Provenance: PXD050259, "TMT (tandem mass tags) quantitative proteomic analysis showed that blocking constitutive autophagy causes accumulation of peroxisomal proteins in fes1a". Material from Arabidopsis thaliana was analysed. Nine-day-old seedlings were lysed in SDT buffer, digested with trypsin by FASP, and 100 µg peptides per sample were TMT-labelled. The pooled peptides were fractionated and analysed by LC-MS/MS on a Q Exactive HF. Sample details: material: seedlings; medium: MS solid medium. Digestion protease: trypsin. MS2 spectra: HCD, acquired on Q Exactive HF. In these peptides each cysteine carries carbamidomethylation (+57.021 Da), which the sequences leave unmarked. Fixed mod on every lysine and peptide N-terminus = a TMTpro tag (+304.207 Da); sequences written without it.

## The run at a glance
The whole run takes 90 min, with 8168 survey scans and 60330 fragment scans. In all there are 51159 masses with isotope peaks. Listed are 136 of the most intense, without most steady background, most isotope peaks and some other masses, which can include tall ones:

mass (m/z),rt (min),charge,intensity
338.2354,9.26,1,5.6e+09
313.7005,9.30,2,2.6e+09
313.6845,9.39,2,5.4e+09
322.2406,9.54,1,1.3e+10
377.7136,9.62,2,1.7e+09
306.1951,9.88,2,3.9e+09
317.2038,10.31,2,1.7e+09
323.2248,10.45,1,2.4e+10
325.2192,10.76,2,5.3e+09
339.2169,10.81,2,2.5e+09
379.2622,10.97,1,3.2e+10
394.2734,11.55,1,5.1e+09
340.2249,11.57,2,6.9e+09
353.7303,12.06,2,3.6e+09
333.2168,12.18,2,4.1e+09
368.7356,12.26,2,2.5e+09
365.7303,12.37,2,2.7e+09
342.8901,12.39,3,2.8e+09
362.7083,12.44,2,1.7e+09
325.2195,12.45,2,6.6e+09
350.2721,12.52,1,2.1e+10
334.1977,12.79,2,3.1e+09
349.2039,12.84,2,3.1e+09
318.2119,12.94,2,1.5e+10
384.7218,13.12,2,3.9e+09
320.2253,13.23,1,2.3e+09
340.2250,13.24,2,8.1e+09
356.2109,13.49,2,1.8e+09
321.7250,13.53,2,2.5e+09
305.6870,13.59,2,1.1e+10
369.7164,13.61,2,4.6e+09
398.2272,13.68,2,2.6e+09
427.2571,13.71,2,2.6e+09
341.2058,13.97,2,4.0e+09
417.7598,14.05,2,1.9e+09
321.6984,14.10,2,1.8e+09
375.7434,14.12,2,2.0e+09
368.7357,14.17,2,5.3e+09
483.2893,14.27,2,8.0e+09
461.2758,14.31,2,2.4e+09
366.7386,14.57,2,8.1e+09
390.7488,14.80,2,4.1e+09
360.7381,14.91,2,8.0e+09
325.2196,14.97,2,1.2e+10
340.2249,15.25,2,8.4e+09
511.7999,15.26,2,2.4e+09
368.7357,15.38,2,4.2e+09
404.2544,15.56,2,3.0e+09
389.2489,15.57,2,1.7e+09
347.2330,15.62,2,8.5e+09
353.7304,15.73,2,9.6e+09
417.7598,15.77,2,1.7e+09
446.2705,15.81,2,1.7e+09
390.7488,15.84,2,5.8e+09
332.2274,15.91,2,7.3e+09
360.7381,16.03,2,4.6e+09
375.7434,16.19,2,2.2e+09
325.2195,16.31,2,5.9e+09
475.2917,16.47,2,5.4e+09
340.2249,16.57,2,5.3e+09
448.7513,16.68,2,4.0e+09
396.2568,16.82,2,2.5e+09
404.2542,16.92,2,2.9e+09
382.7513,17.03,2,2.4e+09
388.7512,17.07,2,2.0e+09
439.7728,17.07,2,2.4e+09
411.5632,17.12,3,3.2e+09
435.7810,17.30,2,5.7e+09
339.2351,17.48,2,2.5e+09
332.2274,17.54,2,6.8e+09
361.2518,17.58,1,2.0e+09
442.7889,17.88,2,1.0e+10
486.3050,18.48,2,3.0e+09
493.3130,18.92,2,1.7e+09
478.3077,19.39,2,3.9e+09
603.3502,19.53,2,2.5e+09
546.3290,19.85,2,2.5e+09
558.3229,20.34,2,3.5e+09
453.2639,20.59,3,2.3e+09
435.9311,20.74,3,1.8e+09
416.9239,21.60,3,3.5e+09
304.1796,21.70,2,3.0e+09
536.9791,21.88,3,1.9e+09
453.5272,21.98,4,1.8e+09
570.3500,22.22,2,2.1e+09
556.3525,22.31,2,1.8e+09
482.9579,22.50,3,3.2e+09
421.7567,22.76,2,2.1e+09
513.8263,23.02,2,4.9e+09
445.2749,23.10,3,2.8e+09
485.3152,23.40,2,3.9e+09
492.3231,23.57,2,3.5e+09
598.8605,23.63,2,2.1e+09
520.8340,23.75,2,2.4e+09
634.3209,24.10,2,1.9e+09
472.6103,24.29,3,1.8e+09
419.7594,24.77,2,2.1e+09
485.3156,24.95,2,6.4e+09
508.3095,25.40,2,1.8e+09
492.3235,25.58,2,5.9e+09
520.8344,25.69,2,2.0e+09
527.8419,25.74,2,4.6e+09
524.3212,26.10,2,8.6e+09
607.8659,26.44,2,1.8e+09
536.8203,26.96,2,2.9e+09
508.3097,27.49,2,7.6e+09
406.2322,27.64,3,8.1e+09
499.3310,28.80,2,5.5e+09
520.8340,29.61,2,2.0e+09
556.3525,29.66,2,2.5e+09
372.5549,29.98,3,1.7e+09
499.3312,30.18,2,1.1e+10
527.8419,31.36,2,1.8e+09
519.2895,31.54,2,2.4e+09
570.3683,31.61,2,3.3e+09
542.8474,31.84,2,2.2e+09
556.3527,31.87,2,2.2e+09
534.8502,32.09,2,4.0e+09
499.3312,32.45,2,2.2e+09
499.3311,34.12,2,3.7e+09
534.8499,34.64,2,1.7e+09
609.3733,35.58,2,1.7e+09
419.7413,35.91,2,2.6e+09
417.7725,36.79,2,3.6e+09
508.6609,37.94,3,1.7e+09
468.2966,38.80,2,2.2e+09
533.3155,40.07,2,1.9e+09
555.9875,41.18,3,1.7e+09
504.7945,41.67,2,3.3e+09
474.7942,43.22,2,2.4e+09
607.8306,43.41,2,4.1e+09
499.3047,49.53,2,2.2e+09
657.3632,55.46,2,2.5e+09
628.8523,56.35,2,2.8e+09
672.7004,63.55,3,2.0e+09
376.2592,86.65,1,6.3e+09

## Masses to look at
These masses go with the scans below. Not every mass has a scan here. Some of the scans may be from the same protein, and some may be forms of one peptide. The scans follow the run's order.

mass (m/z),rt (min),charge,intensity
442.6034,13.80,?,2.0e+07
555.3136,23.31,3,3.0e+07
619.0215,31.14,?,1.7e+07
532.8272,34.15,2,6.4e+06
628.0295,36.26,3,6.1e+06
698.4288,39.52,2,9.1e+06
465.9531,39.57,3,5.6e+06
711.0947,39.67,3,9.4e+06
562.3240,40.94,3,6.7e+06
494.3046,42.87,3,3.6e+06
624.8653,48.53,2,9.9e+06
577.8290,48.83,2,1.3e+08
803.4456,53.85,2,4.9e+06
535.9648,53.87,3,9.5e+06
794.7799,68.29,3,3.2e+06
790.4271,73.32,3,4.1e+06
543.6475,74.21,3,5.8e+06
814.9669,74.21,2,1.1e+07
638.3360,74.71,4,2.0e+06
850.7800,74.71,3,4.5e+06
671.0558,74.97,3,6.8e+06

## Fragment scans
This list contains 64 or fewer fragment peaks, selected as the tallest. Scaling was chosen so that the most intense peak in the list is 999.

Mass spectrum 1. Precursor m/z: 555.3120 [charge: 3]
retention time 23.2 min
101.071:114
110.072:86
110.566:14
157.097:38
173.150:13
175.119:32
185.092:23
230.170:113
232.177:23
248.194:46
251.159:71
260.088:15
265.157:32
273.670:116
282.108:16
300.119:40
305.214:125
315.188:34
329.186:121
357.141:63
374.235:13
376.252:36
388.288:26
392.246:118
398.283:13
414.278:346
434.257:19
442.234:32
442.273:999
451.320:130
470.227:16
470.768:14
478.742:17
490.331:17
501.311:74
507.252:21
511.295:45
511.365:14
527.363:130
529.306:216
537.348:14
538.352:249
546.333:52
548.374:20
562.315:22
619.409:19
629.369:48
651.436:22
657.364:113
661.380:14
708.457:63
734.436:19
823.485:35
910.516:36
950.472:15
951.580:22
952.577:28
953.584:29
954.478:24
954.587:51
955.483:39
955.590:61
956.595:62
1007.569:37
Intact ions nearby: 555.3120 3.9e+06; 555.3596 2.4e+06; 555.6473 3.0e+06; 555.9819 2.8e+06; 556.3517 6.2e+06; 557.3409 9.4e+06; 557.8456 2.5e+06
Ion assignments:
451.320,y1 +K
538.352,y2 +S
651.436,y3 +I
708.457,y4 +G
823.485,y5 +D
910.516,y6 +S
1007.569,y7 +P
392.246,b1 +S
529.306,b2 +H
265.157,b2^2
657.364,b3 +Q
329.186,b3^2
478.742,b6^2 +PSD
507.252,b7^2 +G
511.295,b2-18
470.227,b6-17^2
501.311,a2
629.369,a3
260.088,int SDG
282.108,int PSD-18
300.119,int PSD
357.141,int PSDG
101.071,Imm-Q
110.072,Imm-H
305.214,tag ion
Interpretation: SHQPSDGISK
How sure: 0.99
Next best: nothing close
Protein: hypothetical protein (AT9943_LOCUS17971, A0A7G2FB81)

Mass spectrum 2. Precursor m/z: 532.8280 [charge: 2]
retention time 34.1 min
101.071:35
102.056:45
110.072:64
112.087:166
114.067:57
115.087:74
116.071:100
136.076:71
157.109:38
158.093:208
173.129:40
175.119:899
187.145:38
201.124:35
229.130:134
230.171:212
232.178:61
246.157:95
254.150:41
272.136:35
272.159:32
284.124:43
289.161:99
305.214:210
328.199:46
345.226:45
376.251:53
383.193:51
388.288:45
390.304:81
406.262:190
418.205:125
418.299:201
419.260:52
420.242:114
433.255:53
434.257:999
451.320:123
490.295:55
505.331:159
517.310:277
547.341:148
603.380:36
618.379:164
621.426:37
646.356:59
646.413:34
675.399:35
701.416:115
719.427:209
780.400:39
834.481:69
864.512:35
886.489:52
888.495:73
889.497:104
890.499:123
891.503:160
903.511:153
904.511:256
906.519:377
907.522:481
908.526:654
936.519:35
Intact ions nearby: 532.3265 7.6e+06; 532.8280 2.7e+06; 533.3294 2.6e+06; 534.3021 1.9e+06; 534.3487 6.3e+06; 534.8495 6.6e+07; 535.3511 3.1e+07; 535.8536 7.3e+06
Ion assignments:
175.119,y1 +R
246.157,y2 +A
345.226,y3 +V
517.310,y5 +AT
646.356,y6 +E
418.299,b1 +L
547.341,b2 +E
618.379,b3 +A
719.427,b4 +T
157.109,y1-18
158.093,y1-17
229.130,y2-17
328.199,y3-17
701.416,b4-18
390.304,a1
254.150,int ATV-18
272.159,int ATV
102.056,Imm-E
112.087,Imm-R-17
305.214,tag ion
Interpretation: LEATVAR at M+1
How sure: 0.99
Next best: nothing close
Protein: Enhancer of mRNA-decapping protein 4 (VCS, Q9LTT8)

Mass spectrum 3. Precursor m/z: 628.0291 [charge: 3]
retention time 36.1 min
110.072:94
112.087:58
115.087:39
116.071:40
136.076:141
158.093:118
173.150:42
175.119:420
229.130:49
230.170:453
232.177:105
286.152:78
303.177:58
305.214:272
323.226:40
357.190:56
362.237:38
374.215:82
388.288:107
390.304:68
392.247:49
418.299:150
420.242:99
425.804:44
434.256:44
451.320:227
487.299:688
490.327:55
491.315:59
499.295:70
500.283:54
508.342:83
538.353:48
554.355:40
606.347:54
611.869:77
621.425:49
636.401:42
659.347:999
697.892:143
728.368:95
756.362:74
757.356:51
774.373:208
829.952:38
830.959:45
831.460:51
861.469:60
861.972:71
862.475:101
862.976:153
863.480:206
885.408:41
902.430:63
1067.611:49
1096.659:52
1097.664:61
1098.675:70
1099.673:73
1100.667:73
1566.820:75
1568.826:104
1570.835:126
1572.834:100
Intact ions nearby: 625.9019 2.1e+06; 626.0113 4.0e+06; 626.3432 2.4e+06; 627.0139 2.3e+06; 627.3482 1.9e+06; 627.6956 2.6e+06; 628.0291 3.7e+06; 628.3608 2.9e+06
Ion assignments:
175.119,y1 +R
303.177,y3 +GA
374.215,y4 +A
487.299,y5 +I
659.347,y7 +GD
774.373,y8 +N[Deamidated]
902.430,y9 +Q
418.299,b1 +L
425.804,b2^2 +K
490.327,b3^2 +E
554.355,b4^2 +Q
611.869,b5^2 +N[Deamidated]
697.892,b7^2 +GD
158.093,y1-17
229.130,y2-17
286.152,y3-17
357.190,y4-17
756.362,y8-18
885.408,y9-17
390.304,a1
112.087,Imm-R-17
305.214,tag ion
Interpretation: LKEQN[Deamidated]GDIAGAR at M+1
How sure: 0.90
Next best: nothing close
Protein: Pre-mRNA-processing factor 39-1 (PRP39-1, Q93ZR3)

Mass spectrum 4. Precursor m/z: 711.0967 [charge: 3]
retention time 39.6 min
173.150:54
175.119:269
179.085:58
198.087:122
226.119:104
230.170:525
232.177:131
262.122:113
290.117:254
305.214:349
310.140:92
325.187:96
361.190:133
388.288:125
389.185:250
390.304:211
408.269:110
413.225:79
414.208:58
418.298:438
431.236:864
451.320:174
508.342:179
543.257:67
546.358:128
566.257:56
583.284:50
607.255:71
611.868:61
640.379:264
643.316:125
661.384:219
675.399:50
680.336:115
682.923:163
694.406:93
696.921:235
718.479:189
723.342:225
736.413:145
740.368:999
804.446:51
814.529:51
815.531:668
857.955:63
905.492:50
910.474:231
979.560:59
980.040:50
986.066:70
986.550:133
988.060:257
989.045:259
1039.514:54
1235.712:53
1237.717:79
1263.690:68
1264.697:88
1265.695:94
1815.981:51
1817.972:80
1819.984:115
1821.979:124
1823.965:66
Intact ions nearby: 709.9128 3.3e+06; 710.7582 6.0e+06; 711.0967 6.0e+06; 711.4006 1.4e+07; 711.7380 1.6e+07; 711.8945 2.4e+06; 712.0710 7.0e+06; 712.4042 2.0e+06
Ion assignments:
451.320,y1 +K
694.406,y3 +NE
418.298,b1 +I
546.358,b2 +Q
675.399,b3 +E
804.446,b4 +E
905.492,b5 +T
986.550,b6-18
390.304,a1
305.214,tag ion
Interpretation: IQEETVKNEK at M+1
How sure: 0.85
Next best: nothing close
Protein: Enhancer of mRNA-decapping protein 4 (VCS, Q9LTT8)

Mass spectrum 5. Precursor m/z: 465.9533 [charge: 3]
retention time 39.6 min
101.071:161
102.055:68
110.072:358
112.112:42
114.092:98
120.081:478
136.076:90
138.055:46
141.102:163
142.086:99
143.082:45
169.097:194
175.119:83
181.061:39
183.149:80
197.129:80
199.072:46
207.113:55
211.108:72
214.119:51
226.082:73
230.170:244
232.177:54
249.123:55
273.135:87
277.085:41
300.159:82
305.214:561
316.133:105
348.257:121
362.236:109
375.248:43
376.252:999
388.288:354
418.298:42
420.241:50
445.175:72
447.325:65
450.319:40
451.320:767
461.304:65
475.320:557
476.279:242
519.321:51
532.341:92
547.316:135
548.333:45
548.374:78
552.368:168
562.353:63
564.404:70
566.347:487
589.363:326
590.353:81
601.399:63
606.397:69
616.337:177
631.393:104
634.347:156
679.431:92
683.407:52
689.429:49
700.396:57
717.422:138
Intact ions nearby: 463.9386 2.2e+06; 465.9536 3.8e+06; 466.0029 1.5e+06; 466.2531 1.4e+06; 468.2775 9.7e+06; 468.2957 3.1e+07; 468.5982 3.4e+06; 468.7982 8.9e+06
Ion assignments:
451.320,y1 +K
566.347,y2 +D
679.431,y3 +L
376.252,b1 +A
475.320,b2 +V
589.363,b3 +N
717.422,b4 +Q
548.333,y2-18
700.396,b4-17
348.257,a1
447.325,a2
689.429,a4
101.071,Imm-Q
305.214,tag ion
Interpretation: AVNQLDK
How sure: 0.98
Next best: nothing close
Protein: Enhancer of mRNA-decapping protein 4 (VCS, Q9LTT8)

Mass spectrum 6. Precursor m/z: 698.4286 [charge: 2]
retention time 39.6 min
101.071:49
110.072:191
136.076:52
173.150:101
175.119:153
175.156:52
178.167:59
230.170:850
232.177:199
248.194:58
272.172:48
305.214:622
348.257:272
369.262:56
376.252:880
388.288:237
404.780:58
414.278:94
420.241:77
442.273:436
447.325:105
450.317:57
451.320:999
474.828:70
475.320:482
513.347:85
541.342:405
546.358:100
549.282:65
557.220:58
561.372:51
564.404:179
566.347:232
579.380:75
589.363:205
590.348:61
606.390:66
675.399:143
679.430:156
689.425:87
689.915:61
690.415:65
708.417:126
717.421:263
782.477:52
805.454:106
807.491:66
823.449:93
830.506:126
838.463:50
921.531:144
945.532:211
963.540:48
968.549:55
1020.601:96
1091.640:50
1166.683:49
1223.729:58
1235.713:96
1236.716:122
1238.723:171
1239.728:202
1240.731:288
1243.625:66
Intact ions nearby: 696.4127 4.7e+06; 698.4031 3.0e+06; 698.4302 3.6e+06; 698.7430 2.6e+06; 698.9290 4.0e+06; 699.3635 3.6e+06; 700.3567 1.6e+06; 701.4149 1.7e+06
Same neutral mass as scan 5, in a different charge state and at about the same time. Shared peaks include scan 5's b1, b2, b3, b4, y1, y2 and y3.
Ion assignments:
451.320,y1 +K
566.347,y2 +D
679.430,y3 +L
807.491,y4 +Q
921.531,y5 +N
1020.601,y6 +V
376.252,b1 +A
475.320,b2 +V
589.363,b3 +N
717.421,b4 +Q
830.506,b5 +L
945.532,b6 +D
348.257,a1
447.325,a2
561.372,a3
689.425,prec-18^2
689.915,prec-17^2
101.071,Imm-Q
305.214,tag ion
690.415,prec-17^2 iso1
Interpretation: AVNQLDK
How sure: 0.99
Next best: nothing close
Protein: Enhancer of mRNA-decapping protein 4 (VCS, Q9LTT8)

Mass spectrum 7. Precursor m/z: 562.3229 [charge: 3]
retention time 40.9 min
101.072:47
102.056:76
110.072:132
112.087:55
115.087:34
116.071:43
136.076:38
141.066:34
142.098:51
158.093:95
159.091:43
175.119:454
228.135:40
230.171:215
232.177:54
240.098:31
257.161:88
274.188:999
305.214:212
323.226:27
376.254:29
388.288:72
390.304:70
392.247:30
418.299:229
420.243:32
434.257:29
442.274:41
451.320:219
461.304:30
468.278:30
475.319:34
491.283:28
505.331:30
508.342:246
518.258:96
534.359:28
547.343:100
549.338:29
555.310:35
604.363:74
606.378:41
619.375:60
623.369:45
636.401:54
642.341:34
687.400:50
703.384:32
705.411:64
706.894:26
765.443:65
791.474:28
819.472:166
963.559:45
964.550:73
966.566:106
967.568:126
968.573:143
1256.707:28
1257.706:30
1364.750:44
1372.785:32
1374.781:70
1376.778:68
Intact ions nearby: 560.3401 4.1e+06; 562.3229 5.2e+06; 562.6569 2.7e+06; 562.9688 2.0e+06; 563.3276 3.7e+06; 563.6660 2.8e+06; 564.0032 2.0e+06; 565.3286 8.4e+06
Ion assignments:
175.119,y1 +R
274.188,y2 +V
518.258,y4 +ED
418.299,b1 +I
549.338,b2 +M
158.093,y1-17
257.161,y2-17
390.304,a1
619.375,int KAD
102.056,Imm-E
112.087,Imm-R-17
305.214,tag ion
Interpretation: IMKADEDVR
How sure: 0.99
Next best: nothing close
Protein: Nuclear transcription factor Y subunit C-1 (NFYC1, Q9SMP0) (or a close relative)

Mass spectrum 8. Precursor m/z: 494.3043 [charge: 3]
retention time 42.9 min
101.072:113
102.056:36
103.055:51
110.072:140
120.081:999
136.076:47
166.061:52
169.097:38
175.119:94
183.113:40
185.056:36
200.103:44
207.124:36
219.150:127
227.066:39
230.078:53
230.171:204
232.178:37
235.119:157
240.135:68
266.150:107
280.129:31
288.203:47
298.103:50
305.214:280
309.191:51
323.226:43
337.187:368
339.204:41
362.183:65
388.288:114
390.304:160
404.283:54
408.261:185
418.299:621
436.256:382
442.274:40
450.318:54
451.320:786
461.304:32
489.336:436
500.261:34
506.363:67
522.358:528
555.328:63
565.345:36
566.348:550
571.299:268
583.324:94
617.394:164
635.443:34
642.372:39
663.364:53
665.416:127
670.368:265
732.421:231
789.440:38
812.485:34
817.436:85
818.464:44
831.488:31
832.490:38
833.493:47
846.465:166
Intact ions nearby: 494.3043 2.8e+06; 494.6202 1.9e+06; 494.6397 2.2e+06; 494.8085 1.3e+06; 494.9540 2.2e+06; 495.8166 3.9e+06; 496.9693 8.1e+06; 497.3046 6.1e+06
Ion assignments:
451.320,y1 +K
522.358,y2 +A
635.443,y3 +I
418.299,b1 +I
489.336,b2 +A
617.394,b3 +Q
732.421,b4 +D
846.465,b5 +N
390.304,a1
101.072,Imm-Q
305.214,tag ion
Interpretation: IAQDNIAK
How sure: 0.99
Next best: nothing close
Protein: Pre-mRNA-processing factor 39-1 (PRP39-1, Q93ZR3)

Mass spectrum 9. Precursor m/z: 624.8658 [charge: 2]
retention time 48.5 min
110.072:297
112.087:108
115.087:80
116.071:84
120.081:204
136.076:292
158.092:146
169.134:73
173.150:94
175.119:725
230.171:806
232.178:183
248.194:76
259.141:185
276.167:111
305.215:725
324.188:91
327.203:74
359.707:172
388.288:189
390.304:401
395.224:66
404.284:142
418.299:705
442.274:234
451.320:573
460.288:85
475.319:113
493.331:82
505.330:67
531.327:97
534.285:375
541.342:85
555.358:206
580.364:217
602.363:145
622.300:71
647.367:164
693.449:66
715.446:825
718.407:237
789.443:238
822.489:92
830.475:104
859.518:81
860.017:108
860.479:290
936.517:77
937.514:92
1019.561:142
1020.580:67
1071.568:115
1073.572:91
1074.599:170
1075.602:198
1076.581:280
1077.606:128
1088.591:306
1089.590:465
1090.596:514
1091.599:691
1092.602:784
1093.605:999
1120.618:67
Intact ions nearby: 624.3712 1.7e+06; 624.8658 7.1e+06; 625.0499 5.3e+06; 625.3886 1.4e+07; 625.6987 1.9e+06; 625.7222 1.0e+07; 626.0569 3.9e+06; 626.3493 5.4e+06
Ion assignments:
175.119,y1 +R
276.167,y2 +T
460.288,y4 +AI
531.327,y5 +A
602.363,y6 +A
715.446,y7 +I
830.475,y8 +D
534.285,b2 +ND
647.367,b3 +I
718.407,b4 +A
789.443,b5 +A
860.479,b6 +A
158.092,y1-17
259.141,y2-17
442.274,y4-18
327.203,int IAAA
112.087,Imm-R-17
305.215,tag ion
Interpretation: NDIAAAITR
How sure: 0.99
Next best: nothing close
Protein: Nuclear transcription factor Y subunit C-1 (NFYC1, Q9SMP0) (or a close relative)

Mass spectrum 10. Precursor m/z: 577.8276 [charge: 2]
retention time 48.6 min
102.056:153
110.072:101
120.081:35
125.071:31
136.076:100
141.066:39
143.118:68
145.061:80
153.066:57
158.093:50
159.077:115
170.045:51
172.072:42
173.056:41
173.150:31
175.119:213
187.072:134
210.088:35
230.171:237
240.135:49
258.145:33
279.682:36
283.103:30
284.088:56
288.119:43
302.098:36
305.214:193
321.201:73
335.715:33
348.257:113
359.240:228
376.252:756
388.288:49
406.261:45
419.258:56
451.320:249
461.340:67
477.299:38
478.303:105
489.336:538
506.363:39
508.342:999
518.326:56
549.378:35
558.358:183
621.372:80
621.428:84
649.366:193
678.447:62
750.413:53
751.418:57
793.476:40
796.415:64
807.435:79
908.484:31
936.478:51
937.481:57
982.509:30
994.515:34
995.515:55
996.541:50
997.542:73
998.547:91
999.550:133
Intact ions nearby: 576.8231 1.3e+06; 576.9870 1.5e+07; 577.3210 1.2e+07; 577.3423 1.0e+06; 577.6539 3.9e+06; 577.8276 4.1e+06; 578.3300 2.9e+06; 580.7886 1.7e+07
Ion assignments:
175.119,y1 +R
359.240,y3 +AL
419.258,b1 +N
518.326,b2 +V
796.415,b4 +YD
158.093,y1-17
136.076,Imm-Y
305.214,tag ion
Interpretation: NVYDALR
How sure: 0.85
Next best: nothing close
Protein: Probable glucan endo-1,3-beta-glucosidase At4g16260 (At4g16260, Q8VZJ2)

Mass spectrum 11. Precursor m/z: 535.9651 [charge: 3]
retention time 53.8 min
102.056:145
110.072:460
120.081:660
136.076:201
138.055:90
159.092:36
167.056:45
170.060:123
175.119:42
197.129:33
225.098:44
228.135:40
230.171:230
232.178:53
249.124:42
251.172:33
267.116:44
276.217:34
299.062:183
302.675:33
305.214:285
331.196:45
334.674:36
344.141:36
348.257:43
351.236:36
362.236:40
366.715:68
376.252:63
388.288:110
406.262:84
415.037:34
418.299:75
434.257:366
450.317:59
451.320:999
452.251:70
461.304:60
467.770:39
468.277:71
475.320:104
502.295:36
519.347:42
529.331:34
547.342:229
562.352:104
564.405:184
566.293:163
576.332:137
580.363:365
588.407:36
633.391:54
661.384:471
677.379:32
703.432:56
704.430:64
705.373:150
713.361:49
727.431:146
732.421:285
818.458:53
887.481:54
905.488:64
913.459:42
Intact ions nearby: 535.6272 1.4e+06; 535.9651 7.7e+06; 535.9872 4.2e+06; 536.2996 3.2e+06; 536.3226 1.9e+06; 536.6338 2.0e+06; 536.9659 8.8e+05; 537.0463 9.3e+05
Ion assignments:
451.320,y1 +K
580.363,y2 +E
727.431,y3 +F
434.257,b1 +E
547.342,b2 +L
661.384,b3 +N
732.421,b4 +A
562.352,y2-18
529.331,b2-18
406.262,a1
519.347,a2
633.391,a3
704.430,a4
228.135,int LN
102.056,Imm-E
120.081,Imm-F
305.214,tag ion
Interpretation: ELNAM[Oxidation]FEK
How sure: 0.98
Next best: nothing close
Protein: Enhancer of mRNA-decapping protein 4 (VCS, Q9LTT8) (or a close relative)

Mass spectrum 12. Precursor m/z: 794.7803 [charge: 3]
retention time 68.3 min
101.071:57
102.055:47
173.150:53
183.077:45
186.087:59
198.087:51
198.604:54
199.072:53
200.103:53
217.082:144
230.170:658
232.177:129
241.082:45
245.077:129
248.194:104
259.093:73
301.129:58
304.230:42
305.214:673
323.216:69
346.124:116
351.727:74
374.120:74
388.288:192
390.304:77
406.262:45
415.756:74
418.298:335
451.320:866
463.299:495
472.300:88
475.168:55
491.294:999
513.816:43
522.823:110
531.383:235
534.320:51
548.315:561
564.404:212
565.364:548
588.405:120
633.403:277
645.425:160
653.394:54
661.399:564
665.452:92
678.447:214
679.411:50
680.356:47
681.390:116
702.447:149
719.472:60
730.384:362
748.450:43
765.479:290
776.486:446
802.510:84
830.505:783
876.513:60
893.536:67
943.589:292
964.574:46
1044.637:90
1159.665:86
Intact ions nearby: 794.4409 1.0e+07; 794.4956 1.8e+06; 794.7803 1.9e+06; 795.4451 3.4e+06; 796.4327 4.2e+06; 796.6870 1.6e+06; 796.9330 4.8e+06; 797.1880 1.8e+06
Ion assignments:
451.320,y1 +K
565.364,y2 +N
678.447,y3 +L
765.479,y4 +S
893.536,y5 +Q
964.574,y6 +A
418.298,b1 +I
531.383,b2 +L
588.405,b3 +G
645.425,b4 +G
702.447,b5 +G
830.505,b6 +Q
943.589,b7 +I
1044.637,b8 +T
1159.665,b9 +D
748.450,y4-17
876.513,y5-17
390.304,a1
802.510,a6
346.124,int TDE
374.120,int DEE
475.168,int TDEE
101.071,Imm-Q
102.055,Imm-E
305.214,tag ion
Interpretation: ILGGGQITDEEAQSLNK at M+1
How sure: 0.99
Next best: nothing close
Protein: hypothetical protein (AT9943_LOCUS17971, A0A7G2FB81)

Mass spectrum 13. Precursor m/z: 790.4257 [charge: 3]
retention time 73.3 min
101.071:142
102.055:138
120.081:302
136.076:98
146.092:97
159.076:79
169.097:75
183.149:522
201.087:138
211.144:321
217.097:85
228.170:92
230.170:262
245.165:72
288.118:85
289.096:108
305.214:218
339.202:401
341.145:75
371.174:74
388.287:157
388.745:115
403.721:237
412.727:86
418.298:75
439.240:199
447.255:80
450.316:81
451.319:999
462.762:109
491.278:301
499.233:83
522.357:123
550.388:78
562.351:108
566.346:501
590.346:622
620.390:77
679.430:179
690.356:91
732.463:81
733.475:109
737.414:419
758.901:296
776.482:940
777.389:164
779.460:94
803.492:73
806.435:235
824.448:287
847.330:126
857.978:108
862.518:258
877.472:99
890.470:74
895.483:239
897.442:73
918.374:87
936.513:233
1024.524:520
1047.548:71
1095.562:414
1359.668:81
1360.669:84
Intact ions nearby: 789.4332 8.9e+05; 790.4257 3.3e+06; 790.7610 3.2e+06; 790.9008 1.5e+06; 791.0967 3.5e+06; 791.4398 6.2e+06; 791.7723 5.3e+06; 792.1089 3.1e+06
Ion assignments:
451.319,y1 +K
566.346,y2 +D
679.430,y3 +L
776.482,y4 +P
388.745,y4^2
936.513,y5 +C
890.470,y13^2
491.278,b2 +GE
590.346,b3 +V
737.414,b4 +F
824.448,b5 +S
895.483,b6 +A
1024.524,b7 +E
1095.562,b8 +A
1047.548,y6-17
806.435,b5-18
877.472,b6-18
562.351,a3
159.076,int SA
169.097,int AP
183.149,int PL-28
201.087,int AE
211.144,int PL
288.118,int SAE
289.096,int QC
339.202,int PLQ
371.174,int CPL
499.233,int PLQC
101.071,Imm-Q
102.055,Imm-E
120.081,Imm-F
305.214,tag ion
Interpretation: GEVFSAEAPLQCPLDK
How sure: 0.99
Next best: nothing close
Protein: Enhancer of mRNA-decapping protein 4 (VCS, Q9LTT8)

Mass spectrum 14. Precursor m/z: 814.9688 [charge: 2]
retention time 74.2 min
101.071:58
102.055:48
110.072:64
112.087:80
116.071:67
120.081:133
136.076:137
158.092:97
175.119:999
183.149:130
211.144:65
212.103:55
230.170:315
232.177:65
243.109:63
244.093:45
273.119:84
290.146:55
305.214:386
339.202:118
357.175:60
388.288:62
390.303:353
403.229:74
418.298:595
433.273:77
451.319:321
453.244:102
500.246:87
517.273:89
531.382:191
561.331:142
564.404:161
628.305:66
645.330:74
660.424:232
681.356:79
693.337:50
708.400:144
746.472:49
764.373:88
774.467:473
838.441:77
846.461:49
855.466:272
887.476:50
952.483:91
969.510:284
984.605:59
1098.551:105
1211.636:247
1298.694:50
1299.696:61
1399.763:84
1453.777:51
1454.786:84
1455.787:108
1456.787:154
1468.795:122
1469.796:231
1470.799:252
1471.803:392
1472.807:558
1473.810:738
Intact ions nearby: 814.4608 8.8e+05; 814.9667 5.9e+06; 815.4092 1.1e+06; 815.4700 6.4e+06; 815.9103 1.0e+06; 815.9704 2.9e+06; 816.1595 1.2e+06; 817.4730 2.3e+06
Ion assignments:
175.119,y1 +R
290.146,y2 +D
403.229,y3 +L
517.273,y4 +N
645.330,y5 +Q
855.466,y7 +PI
969.510,y8 +N
1098.551,y9 +E
1211.636,y10 +L
418.298,b1 +I
531.382,b2 +L
660.424,b3 +E
774.467,b4 +N
984.605,b6 +PI
158.092,y1-17
273.119,y2-17
500.246,y4-17
628.305,y5-17
838.441,y7-17
952.483,y8-17
390.303,a1
746.472,a4
183.149,int PI-28
211.144,int PI
212.103,int NP
243.109,int QN
244.093,int EN
339.202,int PIQ
357.175,int LEN
453.244,int NPIQ
681.356,int PIQNLD
101.071,Imm-Q
102.055,Imm-E
112.087,Imm-R-17
305.214,tag ion
Interpretation: ILENPIQNLDR
How sure: 0.99
Next best: nothing close
Protein: Pre-mRNA-processing factor 39-1 (PRP39-1, Q93ZR3)

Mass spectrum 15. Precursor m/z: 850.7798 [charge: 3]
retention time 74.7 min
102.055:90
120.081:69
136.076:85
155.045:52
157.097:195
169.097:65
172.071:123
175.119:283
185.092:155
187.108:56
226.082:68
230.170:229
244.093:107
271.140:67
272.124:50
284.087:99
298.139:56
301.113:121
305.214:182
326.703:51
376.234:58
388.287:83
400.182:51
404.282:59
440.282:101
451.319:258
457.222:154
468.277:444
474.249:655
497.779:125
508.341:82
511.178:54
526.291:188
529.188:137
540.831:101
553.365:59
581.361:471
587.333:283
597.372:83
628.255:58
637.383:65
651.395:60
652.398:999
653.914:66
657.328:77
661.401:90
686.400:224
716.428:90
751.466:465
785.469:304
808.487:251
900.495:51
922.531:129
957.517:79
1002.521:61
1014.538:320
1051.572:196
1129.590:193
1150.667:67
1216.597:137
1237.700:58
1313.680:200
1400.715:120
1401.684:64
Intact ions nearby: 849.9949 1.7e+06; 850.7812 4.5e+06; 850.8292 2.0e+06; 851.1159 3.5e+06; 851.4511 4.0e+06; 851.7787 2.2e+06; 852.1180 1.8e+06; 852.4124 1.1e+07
Ion assignments:
175.119,y1 +R
474.249,y4 +PAM
587.333,y5 +L
686.400,y6 +V
785.469,y7 +V
900.495,y8 +D
957.517,y9 +G
1014.538,y10 +G
1216.597,y12 +SN[Deamidated]
657.328,y13^2 +P
468.277,b1 +Y
581.361,b2 +I
652.398,b3 +A
751.466,b4 +V
808.487,b5 +G
922.531,b6 +N
1051.572,b7 +E
457.222,y4-17
440.282,a1
553.365,a2
157.097,int VG
169.097,int PA
172.071,int GN
185.092,int SP
187.108,int VS
226.082,int NE-18
244.093,int NE
271.140,int VGN
272.124,int SPS
301.113,int GNE
400.182,int VGNE
529.188,int PSN[Deamidated]GGD
102.055,Imm-E
136.076,Imm-Y
305.214,tag ion
Interpretation: YIAVGNEVSPSN[Deamidated]GGDVVLPAMR
How sure: 0.90
Next best: nothing close
Protein: Probable glucan endo-1,3-beta-glucosidase At4g16260 (At4g16260, Q8VZJ2)

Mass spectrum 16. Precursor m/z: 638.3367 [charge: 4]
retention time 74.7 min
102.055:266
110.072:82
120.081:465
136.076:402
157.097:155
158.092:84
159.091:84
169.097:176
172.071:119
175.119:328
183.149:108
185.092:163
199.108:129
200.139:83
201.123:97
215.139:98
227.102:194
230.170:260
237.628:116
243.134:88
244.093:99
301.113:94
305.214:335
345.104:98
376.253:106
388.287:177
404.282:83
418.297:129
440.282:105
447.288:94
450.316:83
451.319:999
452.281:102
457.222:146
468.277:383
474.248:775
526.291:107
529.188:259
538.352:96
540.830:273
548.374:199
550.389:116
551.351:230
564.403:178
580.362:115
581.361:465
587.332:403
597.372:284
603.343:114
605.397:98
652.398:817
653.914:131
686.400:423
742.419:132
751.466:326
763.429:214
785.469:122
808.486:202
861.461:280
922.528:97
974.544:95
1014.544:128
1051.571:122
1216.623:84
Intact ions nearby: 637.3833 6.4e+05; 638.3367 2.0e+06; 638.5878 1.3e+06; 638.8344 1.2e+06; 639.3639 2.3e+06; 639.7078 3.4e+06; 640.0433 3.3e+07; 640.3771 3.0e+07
Same neutral mass as scan 15, at another charge and at about the same time. Shared peaks include that scan's b6, b7, y1, y4, y5, y6, y7 and y10.
Ion assignments:
175.119,y1 +R
474.248,y4 +PAM
237.628,y4^2
587.332,y5 +L
686.400,y6 +V
785.469,y7 +V
1014.544,y10 +GGD
468.277,b1 +Y
581.361,b2 +I
652.398,b3 +A
751.466,b4 +V
808.486,b5 +G
922.528,b6 +N
1051.571,b7 +E
158.092,y1-17
457.222,y4-17
440.282,a1
157.097,int VG
169.097,int PA
172.071,int GN
185.092,int SP
244.093,int NE
301.113,int GNE
345.104,int N[Deamidated]GGD
529.188,int PSN[Deamidated]GGD
102.055,Imm-E
136.076,Imm-Y
305.214,tag ion
Interpretation: YIAVGNEVSPSN[Deamidated]GGDVVLPAMR
How sure: 0.85
Next best: YIAVGNEVSPSNGGDVVLPAMR at M+1 (prob. 0.05)
Protein: Probable glucan endo-1,3-beta-glucosidase At4g16260 (At4g16260, Q8VZJ2)

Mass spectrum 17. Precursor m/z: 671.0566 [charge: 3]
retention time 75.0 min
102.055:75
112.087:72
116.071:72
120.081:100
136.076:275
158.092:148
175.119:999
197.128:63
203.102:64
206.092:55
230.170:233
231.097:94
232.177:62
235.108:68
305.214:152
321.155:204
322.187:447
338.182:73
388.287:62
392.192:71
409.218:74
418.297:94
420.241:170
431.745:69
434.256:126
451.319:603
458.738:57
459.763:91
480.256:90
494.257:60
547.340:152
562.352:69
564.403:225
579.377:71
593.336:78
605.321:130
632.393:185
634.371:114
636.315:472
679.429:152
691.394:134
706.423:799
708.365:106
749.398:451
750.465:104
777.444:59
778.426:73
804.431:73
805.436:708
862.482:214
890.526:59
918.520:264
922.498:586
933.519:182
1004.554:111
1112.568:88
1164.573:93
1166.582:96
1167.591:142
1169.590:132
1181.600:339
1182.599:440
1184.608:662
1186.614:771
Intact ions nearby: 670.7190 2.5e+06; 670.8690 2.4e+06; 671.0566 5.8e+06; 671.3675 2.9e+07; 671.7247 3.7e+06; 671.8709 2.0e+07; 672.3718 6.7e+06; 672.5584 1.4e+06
Ion assignments:
451.319,y1 +K
564.403,y2 +L
679.429,y3 +D
750.465,y4 +A
434.256,b1 +E
547.340,b2 +L
634.371,b3 +S
691.394,b4 +G
805.436,b5 +N
918.520,b6 +L
862.482,y5-17
431.745,y5-17^2
777.444,a5
890.526,a6
102.055,Imm-E
305.214,tag ion
Interpretation: ELSGNLLTEADLK
How sure: 0.99
Next best: nothing close
Protein: hypothetical protein (AT9943_LOCUS17971, A0A7G2FB81)

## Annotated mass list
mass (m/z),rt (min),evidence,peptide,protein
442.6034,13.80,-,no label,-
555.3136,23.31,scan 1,SHQPSDGISK,hypothetical protein (A0A7G2FB81)
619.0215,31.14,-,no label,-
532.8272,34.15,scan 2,LEATVAR at M+1,VCS
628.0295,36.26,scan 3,LKEQN[Deamidated]GDIAGAR at M+1,PRP39-1
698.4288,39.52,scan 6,AVNQLDK,VCS
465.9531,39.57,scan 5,AVNQLDK,VCS
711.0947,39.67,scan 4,IQEETVKNEK at M+1,VCS
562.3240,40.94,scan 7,IMKADEDVR,NFYC1 (or a close relative)
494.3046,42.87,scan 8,IAQDNIAK,PRP39-1
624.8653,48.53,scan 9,NDIAAAITR,NFYC1 (or a close relative)
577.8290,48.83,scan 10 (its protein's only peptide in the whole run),NVYDALR,At4g16260 (rests on one peptide)
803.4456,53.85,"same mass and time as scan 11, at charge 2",ELNAM[Oxidation]FEK,VCS (or a close relative)
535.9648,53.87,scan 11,ELNAM[Oxidation]FEK,VCS (or a close relative)
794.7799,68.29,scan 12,ILGGGQITDEEAQSLNK at M+1,hypothetical protein (A0A7G2FB81)
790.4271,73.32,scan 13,GEVFSAEAPLQCPLDK,VCS
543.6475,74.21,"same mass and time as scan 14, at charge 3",ILENPIQNLDR,PRP39-1
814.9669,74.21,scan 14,ILENPIQNLDR,PRP39-1
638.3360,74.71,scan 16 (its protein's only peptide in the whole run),YIAVGNEVSPSN[Deamidated]GGDVVLPAMR,At4g16260 (rests on one peptide)
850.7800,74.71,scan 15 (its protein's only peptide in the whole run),YIAVGNEVSPSN[Deamidated]GGDVVLPAMR,At4g16260 (rests on one peptide)
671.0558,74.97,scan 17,ELSGNLLTEADLK,hypothetical protein (A0A7G2FB81)

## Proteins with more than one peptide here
- Scans 1, 12 and 17: 3 peptides of hypothetical protein (AT9943_LOCUS17971, A0A7G2FB81). These scans cover residues 89-115 and 190-202 of its 920 residues.
- Scans 2, 4, 5, 6, 11 and 13: 5 peptides of Enhancer of mRNA-decapping protein 4 (VCS, Q9LTT8). These scans cover residues 329-344, 981-990, 1010-1017, 1058-1064 and 1070-1076 of its 1344 residues. 1 of the peptides could also come from a close relative.
- Scans 3, 8 and 14: 3 peptides of Pre-mRNA-processing factor 39-1 (PRP39-1, Q93ZR3). These scans cover residues 113-120, 234-244 and 439-450 of its 768 residues.
- Scans 7 and 9: 2 peptides of Nuclear transcription factor Y subunit C-1 (NFYC1, Q9SMP0). These scans cover residues 74-82 and 122-130 of its 234 residues. Each could also come from a close relative.
- Scans 10, 15 and 16: 2 peptides of Probable glucan endo-1,3-beta-glucosidase At4g16260 (At4g16260, Q8VZJ2). These scans cover residues 110-138 of its 344 residues.